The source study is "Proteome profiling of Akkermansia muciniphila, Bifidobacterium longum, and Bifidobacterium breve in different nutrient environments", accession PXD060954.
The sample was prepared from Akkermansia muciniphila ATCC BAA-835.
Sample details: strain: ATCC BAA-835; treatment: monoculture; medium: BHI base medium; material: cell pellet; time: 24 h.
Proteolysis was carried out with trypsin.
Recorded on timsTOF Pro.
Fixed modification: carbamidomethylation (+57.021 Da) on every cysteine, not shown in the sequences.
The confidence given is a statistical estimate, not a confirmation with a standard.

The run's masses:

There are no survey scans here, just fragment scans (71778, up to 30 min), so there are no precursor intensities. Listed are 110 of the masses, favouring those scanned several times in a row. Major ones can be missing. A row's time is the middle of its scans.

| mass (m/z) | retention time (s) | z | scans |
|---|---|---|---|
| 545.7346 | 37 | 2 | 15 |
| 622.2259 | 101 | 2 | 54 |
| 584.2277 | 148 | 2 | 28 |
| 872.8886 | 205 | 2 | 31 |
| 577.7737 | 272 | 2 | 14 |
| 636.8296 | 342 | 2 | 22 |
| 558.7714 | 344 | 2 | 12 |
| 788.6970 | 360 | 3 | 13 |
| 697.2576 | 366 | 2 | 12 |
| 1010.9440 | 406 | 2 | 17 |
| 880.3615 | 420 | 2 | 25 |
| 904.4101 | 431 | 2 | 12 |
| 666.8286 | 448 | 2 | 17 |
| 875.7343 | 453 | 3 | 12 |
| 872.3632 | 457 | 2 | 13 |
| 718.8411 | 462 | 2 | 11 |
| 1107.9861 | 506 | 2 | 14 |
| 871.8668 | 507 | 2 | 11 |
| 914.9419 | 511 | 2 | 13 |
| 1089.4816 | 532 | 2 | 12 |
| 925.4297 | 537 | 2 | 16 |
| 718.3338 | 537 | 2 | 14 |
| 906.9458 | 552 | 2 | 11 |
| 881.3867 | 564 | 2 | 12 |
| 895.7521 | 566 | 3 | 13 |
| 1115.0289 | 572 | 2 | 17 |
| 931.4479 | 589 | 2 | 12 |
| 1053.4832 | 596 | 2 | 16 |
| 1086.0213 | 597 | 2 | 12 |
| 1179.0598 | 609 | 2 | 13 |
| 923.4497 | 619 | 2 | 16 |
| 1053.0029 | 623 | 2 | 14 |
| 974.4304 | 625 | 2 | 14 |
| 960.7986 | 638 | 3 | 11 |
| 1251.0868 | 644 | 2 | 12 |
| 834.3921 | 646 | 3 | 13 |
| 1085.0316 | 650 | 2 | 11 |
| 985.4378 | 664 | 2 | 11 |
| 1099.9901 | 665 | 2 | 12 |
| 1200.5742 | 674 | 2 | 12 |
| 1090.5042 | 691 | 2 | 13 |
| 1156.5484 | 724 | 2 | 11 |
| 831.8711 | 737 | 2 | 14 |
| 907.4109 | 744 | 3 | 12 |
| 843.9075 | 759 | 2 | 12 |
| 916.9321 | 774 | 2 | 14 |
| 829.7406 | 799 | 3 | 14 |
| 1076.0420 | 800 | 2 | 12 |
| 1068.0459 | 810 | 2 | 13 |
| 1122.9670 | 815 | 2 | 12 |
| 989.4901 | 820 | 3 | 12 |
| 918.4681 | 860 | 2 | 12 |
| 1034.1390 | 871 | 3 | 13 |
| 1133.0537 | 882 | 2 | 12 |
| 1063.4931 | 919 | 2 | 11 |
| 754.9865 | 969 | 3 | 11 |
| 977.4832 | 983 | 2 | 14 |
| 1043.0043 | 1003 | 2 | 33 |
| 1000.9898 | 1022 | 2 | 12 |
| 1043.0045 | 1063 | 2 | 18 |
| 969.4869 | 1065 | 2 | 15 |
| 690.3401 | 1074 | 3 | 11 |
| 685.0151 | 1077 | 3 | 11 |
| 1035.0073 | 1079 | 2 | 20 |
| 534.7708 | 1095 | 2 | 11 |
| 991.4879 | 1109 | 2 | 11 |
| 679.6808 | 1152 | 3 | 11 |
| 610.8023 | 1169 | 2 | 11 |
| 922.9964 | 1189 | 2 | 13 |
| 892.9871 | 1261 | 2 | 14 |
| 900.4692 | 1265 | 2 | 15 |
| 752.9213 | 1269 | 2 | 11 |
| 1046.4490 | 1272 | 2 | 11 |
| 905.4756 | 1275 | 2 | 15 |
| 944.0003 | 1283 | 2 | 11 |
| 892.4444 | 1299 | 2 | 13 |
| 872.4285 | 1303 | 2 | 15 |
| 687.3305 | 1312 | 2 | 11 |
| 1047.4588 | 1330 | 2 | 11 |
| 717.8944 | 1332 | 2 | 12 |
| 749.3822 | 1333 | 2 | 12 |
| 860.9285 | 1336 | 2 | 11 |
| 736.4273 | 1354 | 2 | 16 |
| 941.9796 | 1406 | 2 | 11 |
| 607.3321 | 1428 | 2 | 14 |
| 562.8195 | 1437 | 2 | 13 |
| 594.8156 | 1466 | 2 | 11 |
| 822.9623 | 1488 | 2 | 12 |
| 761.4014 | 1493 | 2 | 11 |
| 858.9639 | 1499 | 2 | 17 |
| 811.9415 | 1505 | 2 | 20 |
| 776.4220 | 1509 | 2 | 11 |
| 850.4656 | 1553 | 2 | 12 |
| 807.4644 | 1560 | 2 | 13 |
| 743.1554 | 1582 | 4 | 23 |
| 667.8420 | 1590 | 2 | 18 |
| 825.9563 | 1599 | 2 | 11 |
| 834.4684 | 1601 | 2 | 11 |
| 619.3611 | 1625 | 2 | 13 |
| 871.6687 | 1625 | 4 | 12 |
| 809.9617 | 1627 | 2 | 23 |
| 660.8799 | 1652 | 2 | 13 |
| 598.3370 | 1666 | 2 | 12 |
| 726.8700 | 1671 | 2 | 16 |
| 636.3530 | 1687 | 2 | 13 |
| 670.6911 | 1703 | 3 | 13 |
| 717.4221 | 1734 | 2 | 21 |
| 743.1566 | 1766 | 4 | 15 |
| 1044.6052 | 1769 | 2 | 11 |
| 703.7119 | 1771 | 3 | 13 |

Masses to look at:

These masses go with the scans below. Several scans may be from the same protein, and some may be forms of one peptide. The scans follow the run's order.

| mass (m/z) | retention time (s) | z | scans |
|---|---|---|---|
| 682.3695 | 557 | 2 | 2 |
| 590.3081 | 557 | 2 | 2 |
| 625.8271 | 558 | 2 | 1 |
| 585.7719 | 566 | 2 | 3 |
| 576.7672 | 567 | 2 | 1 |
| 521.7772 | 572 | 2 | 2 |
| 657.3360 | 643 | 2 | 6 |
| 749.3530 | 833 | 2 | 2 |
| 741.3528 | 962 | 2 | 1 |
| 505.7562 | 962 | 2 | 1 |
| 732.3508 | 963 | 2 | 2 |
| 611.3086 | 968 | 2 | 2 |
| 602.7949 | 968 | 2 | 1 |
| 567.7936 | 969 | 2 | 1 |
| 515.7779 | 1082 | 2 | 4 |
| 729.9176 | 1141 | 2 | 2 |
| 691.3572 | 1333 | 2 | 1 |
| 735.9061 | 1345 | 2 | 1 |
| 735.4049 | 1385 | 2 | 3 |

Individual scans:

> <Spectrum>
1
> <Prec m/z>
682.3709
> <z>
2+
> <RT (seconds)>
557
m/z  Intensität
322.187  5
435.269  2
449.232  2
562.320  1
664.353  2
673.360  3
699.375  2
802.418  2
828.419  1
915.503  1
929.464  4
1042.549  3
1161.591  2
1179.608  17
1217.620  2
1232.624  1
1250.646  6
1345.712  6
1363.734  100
Matched peaks:
449.232,y4+
562.320,y5+ +L
699.375,y6+ +H
828.419,y7+ +E
929.464,y8+ +T
1042.549,y9+ +L
1179.608,y10+ +H
1250.646,y11+ +A
322.187,b3+ +IAH
435.269,b4+ +L
802.418,b7+ +TEH
915.503,b8+ +L
1217.620,b11+ +STN
1161.591,y10-H2O+
1232.624,y11-H2O+
673.360,p-H2O++
1363.734,p+
Candidates:
  IAHLTEHLSTNK (99%)

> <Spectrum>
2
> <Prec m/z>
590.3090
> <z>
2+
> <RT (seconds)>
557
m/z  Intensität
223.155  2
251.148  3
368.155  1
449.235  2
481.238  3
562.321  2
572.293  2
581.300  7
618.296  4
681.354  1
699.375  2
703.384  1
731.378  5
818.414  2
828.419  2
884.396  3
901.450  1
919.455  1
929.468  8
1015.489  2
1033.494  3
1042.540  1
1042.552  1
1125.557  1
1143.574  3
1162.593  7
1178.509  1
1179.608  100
Compared with scan 1, this peptide measures about 184.12 Da lighter. Shared peaks include that scan's y4+, y5+, y6+, y7+, y8+ and y9+. Moved by the same mass: scan 1's b4+ to 251.148 (b2+ here), b7+ to 618.296 (b5+ here), b8+ to 731.378 (b6+ here), b11+ to 1033.494 (b9+ here).
Matched peaks:
449.235,y4+
562.321,y5+ +L
699.375,y6+ +H
828.419,y7+ +E
929.468,y8+ +T
1042.552,y9+ +L
251.148,b2+ +HL
481.238,b4+ +TE
618.296,b5+ +H
731.378,b6+ +L
818.414,b7+ +S
919.455,b8+ +T
1033.494,b9+ +N
681.354,y6-H2O+
901.450,b8-H2O+
1015.489,b9-H2O+
223.155,a2+
703.384,a6+
581.300,p-H2O++
1179.608,p+
368.155,TEH internal
Candidates:
  HLTEHLSTNK (99%)

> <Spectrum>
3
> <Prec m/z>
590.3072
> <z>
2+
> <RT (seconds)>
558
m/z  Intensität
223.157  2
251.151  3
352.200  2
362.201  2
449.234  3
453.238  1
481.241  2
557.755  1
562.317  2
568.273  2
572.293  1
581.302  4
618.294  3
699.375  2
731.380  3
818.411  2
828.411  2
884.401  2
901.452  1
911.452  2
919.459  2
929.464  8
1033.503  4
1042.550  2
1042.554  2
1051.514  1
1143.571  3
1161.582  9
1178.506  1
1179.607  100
Same precursor as scan 2 and at about the same time. Recurring here: scan 2's b8+, b9+, y4+, y5+, y6+, y7+, y8+ and y9+.
Matched peaks:
362.201,y3+ +TNK
449.234,y4+ +S
562.317,y5+ +L
699.375,y6+ +H
828.411,y7+ +E
929.464,y8+ +T
1042.554,y9+ +L
251.151,b2+ +HL
352.200,b3+ +T
481.241,b4+ +E
618.294,b5+ +H
731.380,b6+ +L
818.411,b7+ +S
919.459,b8+ +T
1033.503,b9+ +N
911.452,y8-H2O+
901.452,b8-H2O+
223.157,a2+
581.302,p-H2O++
1179.607,p+
Candidates:
  HLTEHLSTNK (99%)

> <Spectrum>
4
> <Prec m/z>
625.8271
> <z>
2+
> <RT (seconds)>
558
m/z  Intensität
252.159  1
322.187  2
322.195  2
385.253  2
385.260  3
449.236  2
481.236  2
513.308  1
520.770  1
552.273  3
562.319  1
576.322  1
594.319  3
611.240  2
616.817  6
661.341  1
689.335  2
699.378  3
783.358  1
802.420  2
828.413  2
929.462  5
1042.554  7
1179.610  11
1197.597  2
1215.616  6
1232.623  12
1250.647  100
Compared with scan 2, the neutral mass is about 71.04 Da heavier. Recurring here: that scan's y4+, y5+, y6+, y7+, y8+ and y9+. Moved by the same mass: scan 2's b2+ to 322.187 (b3+ here), b4+ to 552.273 (b5+ here), b5+ to 689.335 (b6+ here), b6+ to 802.420 (b7+ here).
Matched peaks:
449.236,y4+
562.319,y5+ +L
699.378,y6+ +H
828.413,y7+ +E
929.462,y8+ +T
1042.554,y9+ +L
1179.610,y10+ +H
322.187,b3+ +AHL
552.273,b5+ +TE
689.335,b6+ +H
802.420,b7+ +L
661.341,a6+
616.817,p-H2O++
1250.647,p+
481.236,HLTE internal
Candidates:
  AHLTEHLSTNK (99%)

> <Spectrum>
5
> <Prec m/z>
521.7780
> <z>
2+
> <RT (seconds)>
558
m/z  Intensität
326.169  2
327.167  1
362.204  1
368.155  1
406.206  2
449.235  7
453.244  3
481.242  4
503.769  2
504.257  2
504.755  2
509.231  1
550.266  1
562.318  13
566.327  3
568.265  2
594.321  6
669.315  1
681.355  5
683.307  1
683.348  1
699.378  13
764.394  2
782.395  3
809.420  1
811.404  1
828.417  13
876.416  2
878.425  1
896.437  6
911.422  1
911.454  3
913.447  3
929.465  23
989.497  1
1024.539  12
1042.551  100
Against scan 3, this peptide measures about 137.06 Da lighter. Recurring here: that scan's y3+, y4+, y5+, y6+, y7+ and y8+. Shifted by that mass: scan 3's b5+ to 481.242 (b4+ here), b6+ to 594.321 (b5+ here), b7+ to 681.355 (b6+ here), b8+ to 782.395 (b7+ here), b9+ to 896.437 (b8+ here).
Matched peaks:
362.204,y3+ +TNK
449.235,y4+ +S
562.318,y5+ +L
699.378,y6+ +H
828.417,y7+ +E
929.465,y8+ +T
481.242,b4+
594.321,b5+ +L
681.355,b6+ +S
782.395,b7+ +T
896.437,b8+ +N
811.404,y7-NH3+
406.206,y7-NH3++
911.454,y8-H2O+
326.169,b3-H2O+
764.394,b7-H2O+
878.425,b8-H2O+
453.244,a4+
566.327,a5+
1042.551,p+
368.155,TEH internal
Candidates:
  LTEHLSTNK (99%)

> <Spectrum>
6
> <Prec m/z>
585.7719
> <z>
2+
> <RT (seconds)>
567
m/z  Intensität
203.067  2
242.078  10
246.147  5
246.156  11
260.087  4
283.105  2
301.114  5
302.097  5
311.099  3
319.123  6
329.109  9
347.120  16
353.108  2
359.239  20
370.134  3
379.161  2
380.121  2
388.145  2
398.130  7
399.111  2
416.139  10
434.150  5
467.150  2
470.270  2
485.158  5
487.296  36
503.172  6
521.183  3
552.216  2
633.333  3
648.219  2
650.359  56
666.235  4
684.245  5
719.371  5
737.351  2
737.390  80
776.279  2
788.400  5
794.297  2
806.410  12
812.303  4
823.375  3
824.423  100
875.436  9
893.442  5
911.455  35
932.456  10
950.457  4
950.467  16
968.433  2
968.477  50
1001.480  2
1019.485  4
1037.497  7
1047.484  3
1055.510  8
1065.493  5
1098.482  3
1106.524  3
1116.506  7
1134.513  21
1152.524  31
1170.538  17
Matched peaks:
246.156,y2+ +AR
359.239,y3+ +I
487.296,y4+ +Q
650.359,y5+ +Y
737.390,y6+ +S
824.423,y7+ +S
911.455,y8+ +S
968.477,y9+ +G
1055.510,y10+ +S
203.067,b2+ +DS
260.087,b3+ +G
347.120,b4+ +S
434.150,b5+ +S
521.183,b6+ +S
684.245,b7+ +Y
812.303,b8+ +Q
470.270,y4-NH3+
633.333,y5-NH3+
806.410,y7-H2O+
893.442,y8-H2O+
950.467,y9-H2O+
1037.497,y10-H2O+
242.078,b3-H2O+
329.109,b4-H2O+
416.139,b5-H2O+
503.172,b6-H2O+
666.235,b7-H2O+
794.297,b8-H2O+
319.123,a4+
1170.538,p+
379.161,SYQ internal
Candidates:
  DSGSSSYQIAR (99%)

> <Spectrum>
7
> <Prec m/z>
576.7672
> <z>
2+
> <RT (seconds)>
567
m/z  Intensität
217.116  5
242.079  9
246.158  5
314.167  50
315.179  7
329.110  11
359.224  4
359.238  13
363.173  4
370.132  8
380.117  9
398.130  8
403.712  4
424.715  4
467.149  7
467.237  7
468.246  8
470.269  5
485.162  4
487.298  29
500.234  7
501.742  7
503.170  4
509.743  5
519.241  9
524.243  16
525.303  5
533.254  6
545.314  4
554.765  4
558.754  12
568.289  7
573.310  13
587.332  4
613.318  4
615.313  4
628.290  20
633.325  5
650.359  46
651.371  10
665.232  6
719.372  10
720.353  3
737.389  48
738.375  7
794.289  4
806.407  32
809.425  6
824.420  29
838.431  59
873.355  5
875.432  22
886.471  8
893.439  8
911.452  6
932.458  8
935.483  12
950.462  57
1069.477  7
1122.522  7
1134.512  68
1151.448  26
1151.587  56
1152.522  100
Matched peaks: nothing assigned
Candidates: none found

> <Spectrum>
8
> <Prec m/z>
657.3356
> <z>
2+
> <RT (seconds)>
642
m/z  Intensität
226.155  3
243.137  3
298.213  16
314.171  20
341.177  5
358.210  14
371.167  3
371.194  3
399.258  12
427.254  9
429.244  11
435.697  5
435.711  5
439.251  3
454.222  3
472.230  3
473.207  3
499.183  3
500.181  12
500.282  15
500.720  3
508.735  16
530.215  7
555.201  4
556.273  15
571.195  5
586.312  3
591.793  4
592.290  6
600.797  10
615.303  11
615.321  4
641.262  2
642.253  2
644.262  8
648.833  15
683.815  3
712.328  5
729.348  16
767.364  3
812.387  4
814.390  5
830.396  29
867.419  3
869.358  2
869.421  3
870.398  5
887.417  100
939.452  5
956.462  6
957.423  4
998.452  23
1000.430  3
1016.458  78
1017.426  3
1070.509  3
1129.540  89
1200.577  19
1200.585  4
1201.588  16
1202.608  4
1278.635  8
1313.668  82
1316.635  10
Matched peaks: nothing assigned
Candidates: no reliable match

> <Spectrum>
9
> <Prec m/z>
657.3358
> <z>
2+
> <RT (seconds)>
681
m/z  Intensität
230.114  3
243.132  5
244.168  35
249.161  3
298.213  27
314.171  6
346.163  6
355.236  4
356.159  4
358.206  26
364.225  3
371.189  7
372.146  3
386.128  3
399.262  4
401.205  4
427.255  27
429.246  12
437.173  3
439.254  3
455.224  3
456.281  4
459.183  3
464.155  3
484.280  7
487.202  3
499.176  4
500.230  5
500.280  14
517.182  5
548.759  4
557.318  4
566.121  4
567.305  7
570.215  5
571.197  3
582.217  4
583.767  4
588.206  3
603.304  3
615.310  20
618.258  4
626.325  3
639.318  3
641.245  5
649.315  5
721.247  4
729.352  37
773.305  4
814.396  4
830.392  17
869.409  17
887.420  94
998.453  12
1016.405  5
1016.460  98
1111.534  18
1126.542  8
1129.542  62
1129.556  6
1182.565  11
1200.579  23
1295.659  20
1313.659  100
Matched peaks: nothing assigned
Candidates: not identified

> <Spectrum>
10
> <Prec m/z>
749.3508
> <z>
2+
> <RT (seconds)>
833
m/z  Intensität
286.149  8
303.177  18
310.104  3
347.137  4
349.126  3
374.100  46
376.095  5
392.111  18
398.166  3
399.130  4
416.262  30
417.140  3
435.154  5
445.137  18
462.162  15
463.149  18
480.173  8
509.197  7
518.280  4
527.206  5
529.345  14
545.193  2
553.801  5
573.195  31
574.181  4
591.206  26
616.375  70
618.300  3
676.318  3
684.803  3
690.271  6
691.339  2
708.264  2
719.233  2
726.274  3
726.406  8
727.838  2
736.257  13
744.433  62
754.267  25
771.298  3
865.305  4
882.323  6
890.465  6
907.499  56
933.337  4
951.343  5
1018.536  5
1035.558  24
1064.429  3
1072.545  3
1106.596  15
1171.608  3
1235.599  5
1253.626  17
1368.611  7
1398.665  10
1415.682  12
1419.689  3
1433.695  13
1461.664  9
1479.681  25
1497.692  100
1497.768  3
Matched peaks:
303.177,y2+ +QR
416.262,y3+ +I
529.345,y4+ +L
616.375,y5+ +S
744.433,y6+ +Q
907.499,y7+ +Y
1035.558,y8+ +Q
518.280,y8++
1106.596,y9+ +A
553.801,y9++
1253.626,y10+ +M[Oxidation]
392.111,b3+ +EDM[Oxidation]
463.149,b4+ +A
591.206,b5+ +Q
754.267,b6+ +Y
882.323,b7+ +Q
286.149,y2-NH3+
890.465,y7-NH3+
1018.536,y8-NH3+
676.318,y11-NH3++
374.100,b3-H2O+
445.137,b4-H2O+
527.206,b5-CH4SO+
573.195,b5-H2O+
574.181,b5-NH3+
690.271,b6-CH4SO+
736.257,b6-H2O+
865.305,b7-NH3+
951.343,b8-H2O+
1064.429,b9-H2O+
435.154,a4+
726.274,a6+
1497.692,p+
347.137,M[Oxidation]AQ internal
462.162,DM[Oxidation]AQ internal
Candidates:
  EDM[Oxidation]AQYQSLIQR (99%)

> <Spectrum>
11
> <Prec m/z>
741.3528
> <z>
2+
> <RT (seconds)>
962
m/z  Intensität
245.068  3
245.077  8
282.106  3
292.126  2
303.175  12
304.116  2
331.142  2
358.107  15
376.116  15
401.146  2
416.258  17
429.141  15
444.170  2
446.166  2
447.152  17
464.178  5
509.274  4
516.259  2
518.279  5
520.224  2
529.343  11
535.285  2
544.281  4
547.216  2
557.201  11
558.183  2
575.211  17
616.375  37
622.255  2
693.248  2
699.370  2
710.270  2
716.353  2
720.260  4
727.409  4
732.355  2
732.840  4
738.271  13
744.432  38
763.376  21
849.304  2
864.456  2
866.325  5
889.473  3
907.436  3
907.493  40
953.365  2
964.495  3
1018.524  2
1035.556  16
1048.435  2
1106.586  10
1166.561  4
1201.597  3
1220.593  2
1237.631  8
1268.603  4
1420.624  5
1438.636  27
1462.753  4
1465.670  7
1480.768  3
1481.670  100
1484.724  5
Against scan 10, the neutral mass is about 16.00 Da lighter. The peaks in common include that scan's y3+, y4+, y5+, y6+, y7+, y8+, y8++ and y9+. Moved by the same mass: scan 10's b3+ to 376.116, b4+ to 447.152, b5+ to 575.211, b6+ to 738.271, b7+ to 866.325.
Matched peaks:
303.175,y2+ +QR
416.258,y3+ +I
529.343,y4+ +L
616.375,y5+ +S
744.432,y6+ +Q
907.493,y7+ +Y
1035.556,y8+ +Q
518.279,y8++
1106.586,y9+ +A
1237.631,y10+ +M
245.077,b2+ +ED
376.116,b3+ +M
447.152,b4+ +A
575.211,b5+ +Q
738.271,b6+ +Y
866.325,b7+ +Q
953.365,b8+ +S
727.409,y6-NH3+
889.473,y7-H2O+
1018.524,y8-NH3+
509.274,y8-H2O++
1220.593,y10-NH3+
358.107,b3-H2O+
429.141,b4-H2O+
557.201,b5-H2O+
558.183,b5-NH3+
720.260,b6-H2O+
849.304,b7-NH3+
1048.435,b9-H2O+
547.216,a5+
732.355,p-H2O++
732.840,p-NH3++
292.126,QY internal
331.142,MAQ internal
446.166,DMAQ internal
Candidates:
  EDMAQYQSLIQR (99%)

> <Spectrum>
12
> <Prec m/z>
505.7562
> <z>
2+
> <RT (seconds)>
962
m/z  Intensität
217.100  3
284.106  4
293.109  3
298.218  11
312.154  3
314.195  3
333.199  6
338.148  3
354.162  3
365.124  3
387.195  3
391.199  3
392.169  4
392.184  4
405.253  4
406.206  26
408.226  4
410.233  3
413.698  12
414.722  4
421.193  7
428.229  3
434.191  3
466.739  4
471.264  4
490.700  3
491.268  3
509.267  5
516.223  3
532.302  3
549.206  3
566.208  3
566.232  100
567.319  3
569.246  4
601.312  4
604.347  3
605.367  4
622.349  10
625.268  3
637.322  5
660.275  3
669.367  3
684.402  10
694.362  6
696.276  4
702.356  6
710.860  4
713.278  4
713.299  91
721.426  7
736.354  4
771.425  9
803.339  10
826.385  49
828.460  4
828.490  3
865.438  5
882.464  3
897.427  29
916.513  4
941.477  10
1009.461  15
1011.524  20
Matched peaks:
406.206,y4+
566.232,y5+ +C
713.299,y6+ +F
826.385,y7+ +L
413.698,y7++
897.427,y8+ +A
298.218,b3+ +LAL
549.206,y5-NH3+
696.276,y6-NH3+
421.193,LFC internal
Candidates:
  LALFCGSSR (99%)

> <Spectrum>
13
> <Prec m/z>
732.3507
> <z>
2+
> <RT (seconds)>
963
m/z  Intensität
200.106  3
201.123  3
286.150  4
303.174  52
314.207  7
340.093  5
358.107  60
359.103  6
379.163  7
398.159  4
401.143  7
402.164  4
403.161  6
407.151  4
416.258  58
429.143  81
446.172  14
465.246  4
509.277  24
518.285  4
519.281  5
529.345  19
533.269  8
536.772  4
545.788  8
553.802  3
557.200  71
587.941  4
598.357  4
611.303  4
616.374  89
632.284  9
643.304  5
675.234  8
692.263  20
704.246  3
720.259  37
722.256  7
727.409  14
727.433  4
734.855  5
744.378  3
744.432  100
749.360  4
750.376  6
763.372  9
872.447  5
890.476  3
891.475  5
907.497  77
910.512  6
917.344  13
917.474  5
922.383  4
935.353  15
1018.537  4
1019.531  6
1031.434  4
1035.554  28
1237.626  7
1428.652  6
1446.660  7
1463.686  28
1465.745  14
Relative to scan 11, the neutral mass is about 18.00 Da lighter. Shared peaks include that scan's y3+, y4+, y5+, y6+, y7+, y8+, y8++ and y10+. Shifted by that mass: that scan's b3+ to 358.107, b4+ to 429.143, b5+ to 557.200, b6+ to 720.259, b8+ to 935.353.
Matched peaks:
303.174,y2+ +QR
416.258,y3+ +I
529.345,y4+ +L
616.374,y5+ +S
744.432,y6+ +Q
907.497,y7+ +Y
1035.554,y8+ +Q
518.285,y8++
553.802,y9++ +A
1237.626,y10+ +M
358.107,b3+ +[Glu->pyro-Glu]-EDM
429.143,b4+ +A
557.200,b5+ +Q
720.259,b6+ +Y
935.353,b8+ +QS
286.150,y2-NH3+
598.357,y5-H2O+
727.409,y6-NH3+
890.476,y7-NH3+
1018.537,y8-NH3+
509.277,y8-H2O++
340.093,b3-H2O+
917.344,b8-H2O+
692.263,a6+
1463.686,p+
201.123,SL internal
314.207,SLI internal
379.163,YQS internal
446.172,DMAQ internal
Candidates:
  [Glu->pyro-Glu]-EDMAQYQSLIQR (75%)

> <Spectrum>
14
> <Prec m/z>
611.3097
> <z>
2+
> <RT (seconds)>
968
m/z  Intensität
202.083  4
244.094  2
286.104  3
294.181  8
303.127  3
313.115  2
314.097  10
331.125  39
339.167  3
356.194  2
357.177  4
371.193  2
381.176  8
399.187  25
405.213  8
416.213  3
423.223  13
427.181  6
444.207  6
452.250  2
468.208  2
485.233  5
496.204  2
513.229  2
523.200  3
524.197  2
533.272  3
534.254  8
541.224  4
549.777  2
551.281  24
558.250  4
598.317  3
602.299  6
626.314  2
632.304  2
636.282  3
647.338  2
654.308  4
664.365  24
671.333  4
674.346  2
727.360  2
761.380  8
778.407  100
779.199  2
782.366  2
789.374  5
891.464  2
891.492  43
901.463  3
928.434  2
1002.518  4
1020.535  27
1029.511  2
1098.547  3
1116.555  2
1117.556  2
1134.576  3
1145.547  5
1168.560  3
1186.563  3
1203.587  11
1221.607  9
Matched peaks:
294.181,y2+ +FK
423.223,y3+ +E
551.281,y4+ +Q
664.365,y5+ +L
778.407,y6+ +N
891.492,y7+ +I
1020.535,y8+ +E
1134.576,y9+ +N
202.083,b2+ +SN
331.125,b3+ +E
444.207,b4+ +I
558.250,b5+ +N
671.333,b6+ +L
928.434,b8+ +QE
405.213,y3-H2O+
533.272,y4-H2O+
534.254,y4-NH3+
647.338,y5-NH3+
761.380,y6-NH3+
1002.518,y8-H2O+
1117.556,y9-NH3+
313.115,b3-H2O+
314.097,b3-NH3+
427.181,b4-NH3+
541.224,b5-NH3+
654.308,b6-NH3+
782.366,b7-NH3+
303.127,a3+
416.213,a4+
602.299,p-H2O++
1221.607,p+
244.094,NE internal
339.167,NEI-H2O internal
356.194,NLQ internal
357.177,NEI internal
371.193,LQE internal
485.233,NLQE internal
Candidates:
  SNEINLQEFK (99%)

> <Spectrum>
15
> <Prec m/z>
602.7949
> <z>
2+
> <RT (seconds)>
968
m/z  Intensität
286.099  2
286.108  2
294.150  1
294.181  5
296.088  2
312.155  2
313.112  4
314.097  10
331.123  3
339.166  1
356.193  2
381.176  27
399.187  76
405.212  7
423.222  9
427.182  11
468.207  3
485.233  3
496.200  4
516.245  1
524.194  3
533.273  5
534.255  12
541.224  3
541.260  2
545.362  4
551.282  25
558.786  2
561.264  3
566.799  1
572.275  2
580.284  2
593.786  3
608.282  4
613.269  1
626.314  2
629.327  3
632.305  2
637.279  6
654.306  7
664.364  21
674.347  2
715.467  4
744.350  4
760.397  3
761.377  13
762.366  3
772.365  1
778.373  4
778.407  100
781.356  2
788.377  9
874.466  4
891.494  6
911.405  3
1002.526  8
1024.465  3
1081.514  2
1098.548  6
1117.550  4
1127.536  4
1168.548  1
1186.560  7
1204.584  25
Compared with scan 14, the neutral mass is about 17.03 Da lighter. Shared peaks include that scan's y2+, y3+, y4+, y5+, y6+ and y7+. Shifted by that mass: that scan's b3+ to 314.097, b4+ to 427.182, b5+ to 541.224, b6+ to 654.306, b8+ to 911.405.
Matched peaks:
294.181,y2+ +FK
423.222,y3+ +E
551.282,y4+ +Q
664.364,y5+ +L
778.407,y6+ +N
891.494,y7+ +I
1117.550,y9+ +N[Ammonia-loss]E
314.097,b3+ +SN[Ammonia-loss]E
427.182,b4+ +I
541.224,b5+ +N
654.306,b6+ +L
911.405,b8+ +QE
405.212,y3-H2O+
533.273,y4-H2O+
534.255,y4-NH3+
760.397,y6-H2O+
761.377,y6-NH3+
874.466,y7-NH3+
1002.526,y8-H2O+
296.088,b3-H2O+
524.194,b5-NH3+
637.279,b6-NH3+
286.099,a3+
399.187,a4+
626.314,a6+
593.786,p-H2O++
1204.584,p+
356.193,NLQ internal
485.233,NLQE internal
Candidates:
  SN[Ammonia-loss]EINLQEFK (75%)

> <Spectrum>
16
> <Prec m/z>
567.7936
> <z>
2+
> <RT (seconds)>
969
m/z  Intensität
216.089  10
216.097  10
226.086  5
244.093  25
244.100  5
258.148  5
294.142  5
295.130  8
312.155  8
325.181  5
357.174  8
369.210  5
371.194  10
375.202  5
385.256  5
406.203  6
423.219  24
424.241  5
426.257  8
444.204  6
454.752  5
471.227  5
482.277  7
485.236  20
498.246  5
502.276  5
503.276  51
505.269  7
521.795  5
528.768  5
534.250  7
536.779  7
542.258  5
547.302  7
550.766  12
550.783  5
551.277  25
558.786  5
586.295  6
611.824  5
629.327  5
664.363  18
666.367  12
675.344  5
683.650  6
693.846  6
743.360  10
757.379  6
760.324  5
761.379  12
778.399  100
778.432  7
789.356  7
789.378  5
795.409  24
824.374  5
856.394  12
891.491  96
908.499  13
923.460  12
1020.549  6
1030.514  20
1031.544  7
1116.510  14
Against scan 14, this peptide measures about 87.03 Da lighter. Recurring here: that scan's y3+, y4+, y5+, y6+, y7+ and y8+. Moved by the same mass: scan 14's b3+ to 244.093 (b2+ here), b4+ to 357.174 (b3+ here), b5+ to 471.227 (b4+ here).
Matched peaks:
423.219,y3+ +EFK
551.277,y4+ +Q
664.363,y5+ +L
778.399,y6+ +N
891.491,y7+ +I
1020.549,y8+ +E
244.093,b2+ +NE
357.174,b3+ +I
471.227,b4+ +N
406.203,y3-NH3+
534.250,y4-NH3+
761.379,y6-NH3+
226.086,b2-H2O+
824.374,b7-NH3+
216.097,a2+
558.786,p-H2O++
371.194,LQE internal
485.236,NLQE internal
Candidates:
  NEINLQEFK (99%)

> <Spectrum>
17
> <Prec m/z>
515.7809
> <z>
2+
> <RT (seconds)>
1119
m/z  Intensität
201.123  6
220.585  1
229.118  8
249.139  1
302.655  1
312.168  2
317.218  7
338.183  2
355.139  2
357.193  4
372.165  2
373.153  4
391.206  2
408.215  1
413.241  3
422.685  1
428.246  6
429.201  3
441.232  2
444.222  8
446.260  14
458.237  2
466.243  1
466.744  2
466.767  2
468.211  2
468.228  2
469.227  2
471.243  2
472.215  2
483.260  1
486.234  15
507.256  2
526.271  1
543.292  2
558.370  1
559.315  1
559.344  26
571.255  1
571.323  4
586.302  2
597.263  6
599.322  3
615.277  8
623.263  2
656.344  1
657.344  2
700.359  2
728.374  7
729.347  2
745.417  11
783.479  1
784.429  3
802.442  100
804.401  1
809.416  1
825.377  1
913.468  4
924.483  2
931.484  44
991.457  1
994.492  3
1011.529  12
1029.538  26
Matched peaks:
317.218,y3+ +IGK
446.260,y4+ +E
559.344,y5+ +L
745.417,y6+ +W
802.442,y7+ +G
931.484,y8+ +E
466.243,y8++
229.118,b2+ +VE
472.215,b4+ +GW
428.246,y4-H2O+
784.429,y7-H2O+
913.468,y8-H2O+
809.416,b7-H2O+
201.123,a2+
444.222,a4+
357.193,GWL internal
413.241,LEIG internal
486.234,EGWL internal
Candidates:
  VEGWLEIGK (99%)

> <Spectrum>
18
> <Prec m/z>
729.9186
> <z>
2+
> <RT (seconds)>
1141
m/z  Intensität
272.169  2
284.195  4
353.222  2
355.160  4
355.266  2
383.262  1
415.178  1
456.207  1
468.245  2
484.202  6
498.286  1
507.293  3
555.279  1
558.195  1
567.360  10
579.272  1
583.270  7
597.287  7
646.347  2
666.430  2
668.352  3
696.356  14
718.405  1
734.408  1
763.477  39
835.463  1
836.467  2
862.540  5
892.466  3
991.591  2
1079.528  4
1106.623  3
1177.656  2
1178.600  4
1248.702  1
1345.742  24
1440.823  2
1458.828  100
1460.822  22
Matched peaks:
272.169,y2+ +PR
567.360,y5+ +PVV
666.430,y6+ +V
763.477,y7+ +P
862.540,y8+ +V
991.591,y9+ +E
1106.623,y10+ +D
1177.656,y11+ +A
1248.702,y12+ +A
1345.742,y13+ +P
353.222,b4+
468.245,b5+ +D
597.287,b6+ +E
696.356,b7+ +V
892.466,b9+ +PV
579.272,b6-H2O+
1458.828,p+
355.160,PAAD internal
484.202,PAADE internal
583.270,PAADEV internal
Candidates:
  IPAADEVPVPVVPR (99%)

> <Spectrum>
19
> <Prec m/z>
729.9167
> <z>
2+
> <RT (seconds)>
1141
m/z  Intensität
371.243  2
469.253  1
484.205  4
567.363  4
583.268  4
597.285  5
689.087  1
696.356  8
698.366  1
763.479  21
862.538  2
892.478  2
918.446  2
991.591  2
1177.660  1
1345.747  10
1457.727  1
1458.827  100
Same precursor as scan 18 and at about the same time. Recurring here: that scan's b7+, b9+, y5+, y7+, y8+, y9+, y11+ and y13+.
Matched peaks:
371.243,y3+ +VPR
567.363,y5+ +PV
763.479,y7+ +PV
862.538,y8+ +V
991.591,y9+ +E
1177.660,y11+ +AD
1345.747,y13+ +PA
597.285,b6+
696.356,b7+ +V
892.478,b9+ +PV
1458.827,p+
484.205,PAADE internal
583.268,PAADEV internal
Candidates:
  IPAADEVPVPVVPR (99%)

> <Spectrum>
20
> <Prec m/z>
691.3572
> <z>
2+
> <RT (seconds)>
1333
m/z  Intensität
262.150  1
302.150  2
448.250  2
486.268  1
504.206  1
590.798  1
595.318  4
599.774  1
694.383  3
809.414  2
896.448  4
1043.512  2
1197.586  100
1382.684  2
Matched peaks:
262.150,y2+ +SR
448.250,y4+ +SV
595.318,y5+ +F
694.383,y6+ +V
809.414,y7+ +D
896.448,y8+ +S
1043.512,y9+ +F
1197.586,y11+ +PG
486.268,b5+
302.150,PGF internal
504.206,PGFSD internal
Candidates:
  ALPGFSDVFSVSR (99%)

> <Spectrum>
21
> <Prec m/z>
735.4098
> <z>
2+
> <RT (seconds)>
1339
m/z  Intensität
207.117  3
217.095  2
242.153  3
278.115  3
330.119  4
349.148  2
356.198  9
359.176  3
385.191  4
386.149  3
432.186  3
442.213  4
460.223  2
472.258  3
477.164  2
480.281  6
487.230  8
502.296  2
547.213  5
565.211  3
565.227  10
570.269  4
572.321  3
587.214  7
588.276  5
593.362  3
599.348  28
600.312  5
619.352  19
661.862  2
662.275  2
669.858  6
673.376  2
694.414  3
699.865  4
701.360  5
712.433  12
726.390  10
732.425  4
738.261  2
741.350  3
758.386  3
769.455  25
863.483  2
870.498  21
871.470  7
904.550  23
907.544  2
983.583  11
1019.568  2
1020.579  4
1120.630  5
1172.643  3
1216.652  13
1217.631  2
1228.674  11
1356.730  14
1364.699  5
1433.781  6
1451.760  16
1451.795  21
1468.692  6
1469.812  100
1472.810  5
Matched peaks:
502.296,y4+
599.348,y5+ +P
712.433,y6+ +L
769.455,y7+ +G
870.498,y8+ +T
983.583,y9+ +L
1228.674,y12+ +GGM
1356.730,y13+ +Q
242.153,b2+ +LQ
356.198,b4+ +GG
487.230,b5+ +M
600.312,b6+ +L
701.360,b7+ +T
758.386,b8+ +G
871.470,b9+ +L
694.414,y6-H2O+
669.858,y13-H2O++
741.350,b8-NH3+
572.321,a6+
1469.812,p+
359.176,GGML internal
Candidates:
  LQGGMLTGLPVLDR (99%)
Likely co-fragmented peptide: AYNTDPITLFSVK, 2+, precursor 734.89. Ions: b3+ 349.148, y4+ 480.281, b5+ 565.227, y5+ 593.362, b6+ 662.275, y8+ 904.550, y9+ 1019.568

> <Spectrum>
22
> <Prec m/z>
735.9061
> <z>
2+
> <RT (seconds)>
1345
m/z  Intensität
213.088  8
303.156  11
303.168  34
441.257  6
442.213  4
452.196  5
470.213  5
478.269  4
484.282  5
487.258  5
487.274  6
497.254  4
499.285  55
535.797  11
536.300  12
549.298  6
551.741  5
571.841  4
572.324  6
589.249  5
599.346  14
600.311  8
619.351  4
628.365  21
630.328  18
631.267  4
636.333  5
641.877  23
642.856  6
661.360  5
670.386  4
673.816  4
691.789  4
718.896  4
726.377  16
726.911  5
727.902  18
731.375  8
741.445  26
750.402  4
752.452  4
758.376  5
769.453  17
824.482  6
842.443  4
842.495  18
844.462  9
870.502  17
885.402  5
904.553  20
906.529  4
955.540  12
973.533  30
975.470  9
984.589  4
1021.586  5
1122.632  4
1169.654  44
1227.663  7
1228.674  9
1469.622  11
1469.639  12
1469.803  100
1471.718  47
Matched peaks:
599.346,y5+
769.453,y7+ +GL
870.502,y8+ +T
1228.674,y12+
600.311,b6+
758.376,b8+ +TG
484.282,y4-H2O+
549.298,y10-NH3++
470.213,b5-NH3+
1469.803,p+
Candidates:
  LQGGMLTGLPVLDR picked at isotope +1 (70%)

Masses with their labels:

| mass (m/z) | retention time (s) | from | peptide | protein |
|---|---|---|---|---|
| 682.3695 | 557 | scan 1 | IAHLTEHLSTNK | rpsO |
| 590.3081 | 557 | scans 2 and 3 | HLTEHLSTNK | rpsO |
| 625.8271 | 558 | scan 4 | AHLTEHLSTNK | rpsO |
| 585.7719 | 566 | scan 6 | DSGSSSYQIAR | rpsO |
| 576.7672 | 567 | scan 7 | unknown | - |
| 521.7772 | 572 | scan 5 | LTEHLSTNK | rpsO |
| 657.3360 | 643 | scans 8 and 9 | unknown | - |
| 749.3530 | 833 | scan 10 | EDM[Oxidation]AQYQSLIQR | rpsO |
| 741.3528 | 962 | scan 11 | EDMAQYQSLIQR | rpsO |
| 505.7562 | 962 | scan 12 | LALFCGSSR | AsmA-like C-terminal domain-containing protein (B2UKM4) |
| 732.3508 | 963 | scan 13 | [Glu->pyro-Glu]-EDMAQYQSLIQR (uncertain) | rpsO, if the peptide is right |
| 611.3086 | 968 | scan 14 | SNEINLQEFK | rpsO |
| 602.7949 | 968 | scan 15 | SN[Ammonia-loss]EINLQEFK (uncertain) | rpsO, if the peptide is right |
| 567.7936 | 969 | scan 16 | NEINLQEFK | rpsO |
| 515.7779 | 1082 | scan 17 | VEGWLEIGK | AsmA-like C-terminal domain-containing protein (B2UKM4) |
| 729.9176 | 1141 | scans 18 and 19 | IPAADEVPVPVVPR | AsmA-like C-terminal domain-containing protein (B2UKM4) |
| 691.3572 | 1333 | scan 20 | ALPGFSDVFSVSR | AsmA-like C-terminal domain-containing protein (B2UKM4) |
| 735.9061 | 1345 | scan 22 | LQGGMLTGLPVLDR picked at isotope +1 (uncertain) | AsmA-like C-terminal domain-containing protein (B2UKM4), if the peptide is right |
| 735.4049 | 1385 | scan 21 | LQGGMLTGLPVLDR | AsmA-like C-terminal domain-containing protein (B2UKM4) |

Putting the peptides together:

- Scans 1, 2, 3, 4, 5, 6, 10, 11, 14 and 16: 8 peptides of Small ribosomal subunit protein uS15 (rpsO, B2UNB0). These scans cover residues 2-11, 16-26, 31-42 and 68-79 of its 84 residues. Scans 13 and 15 may belong here too.
- Scans 12, 17, 18, 19, 20 and 21: 5 peptides of AsmA-like C-terminal domain-containing protein (Amuc_1323, B2UKM4). These scans cover residues 309-331, 366-374, 394-406 and 484-497 of its 519 residues. Scan 22 may belong here too.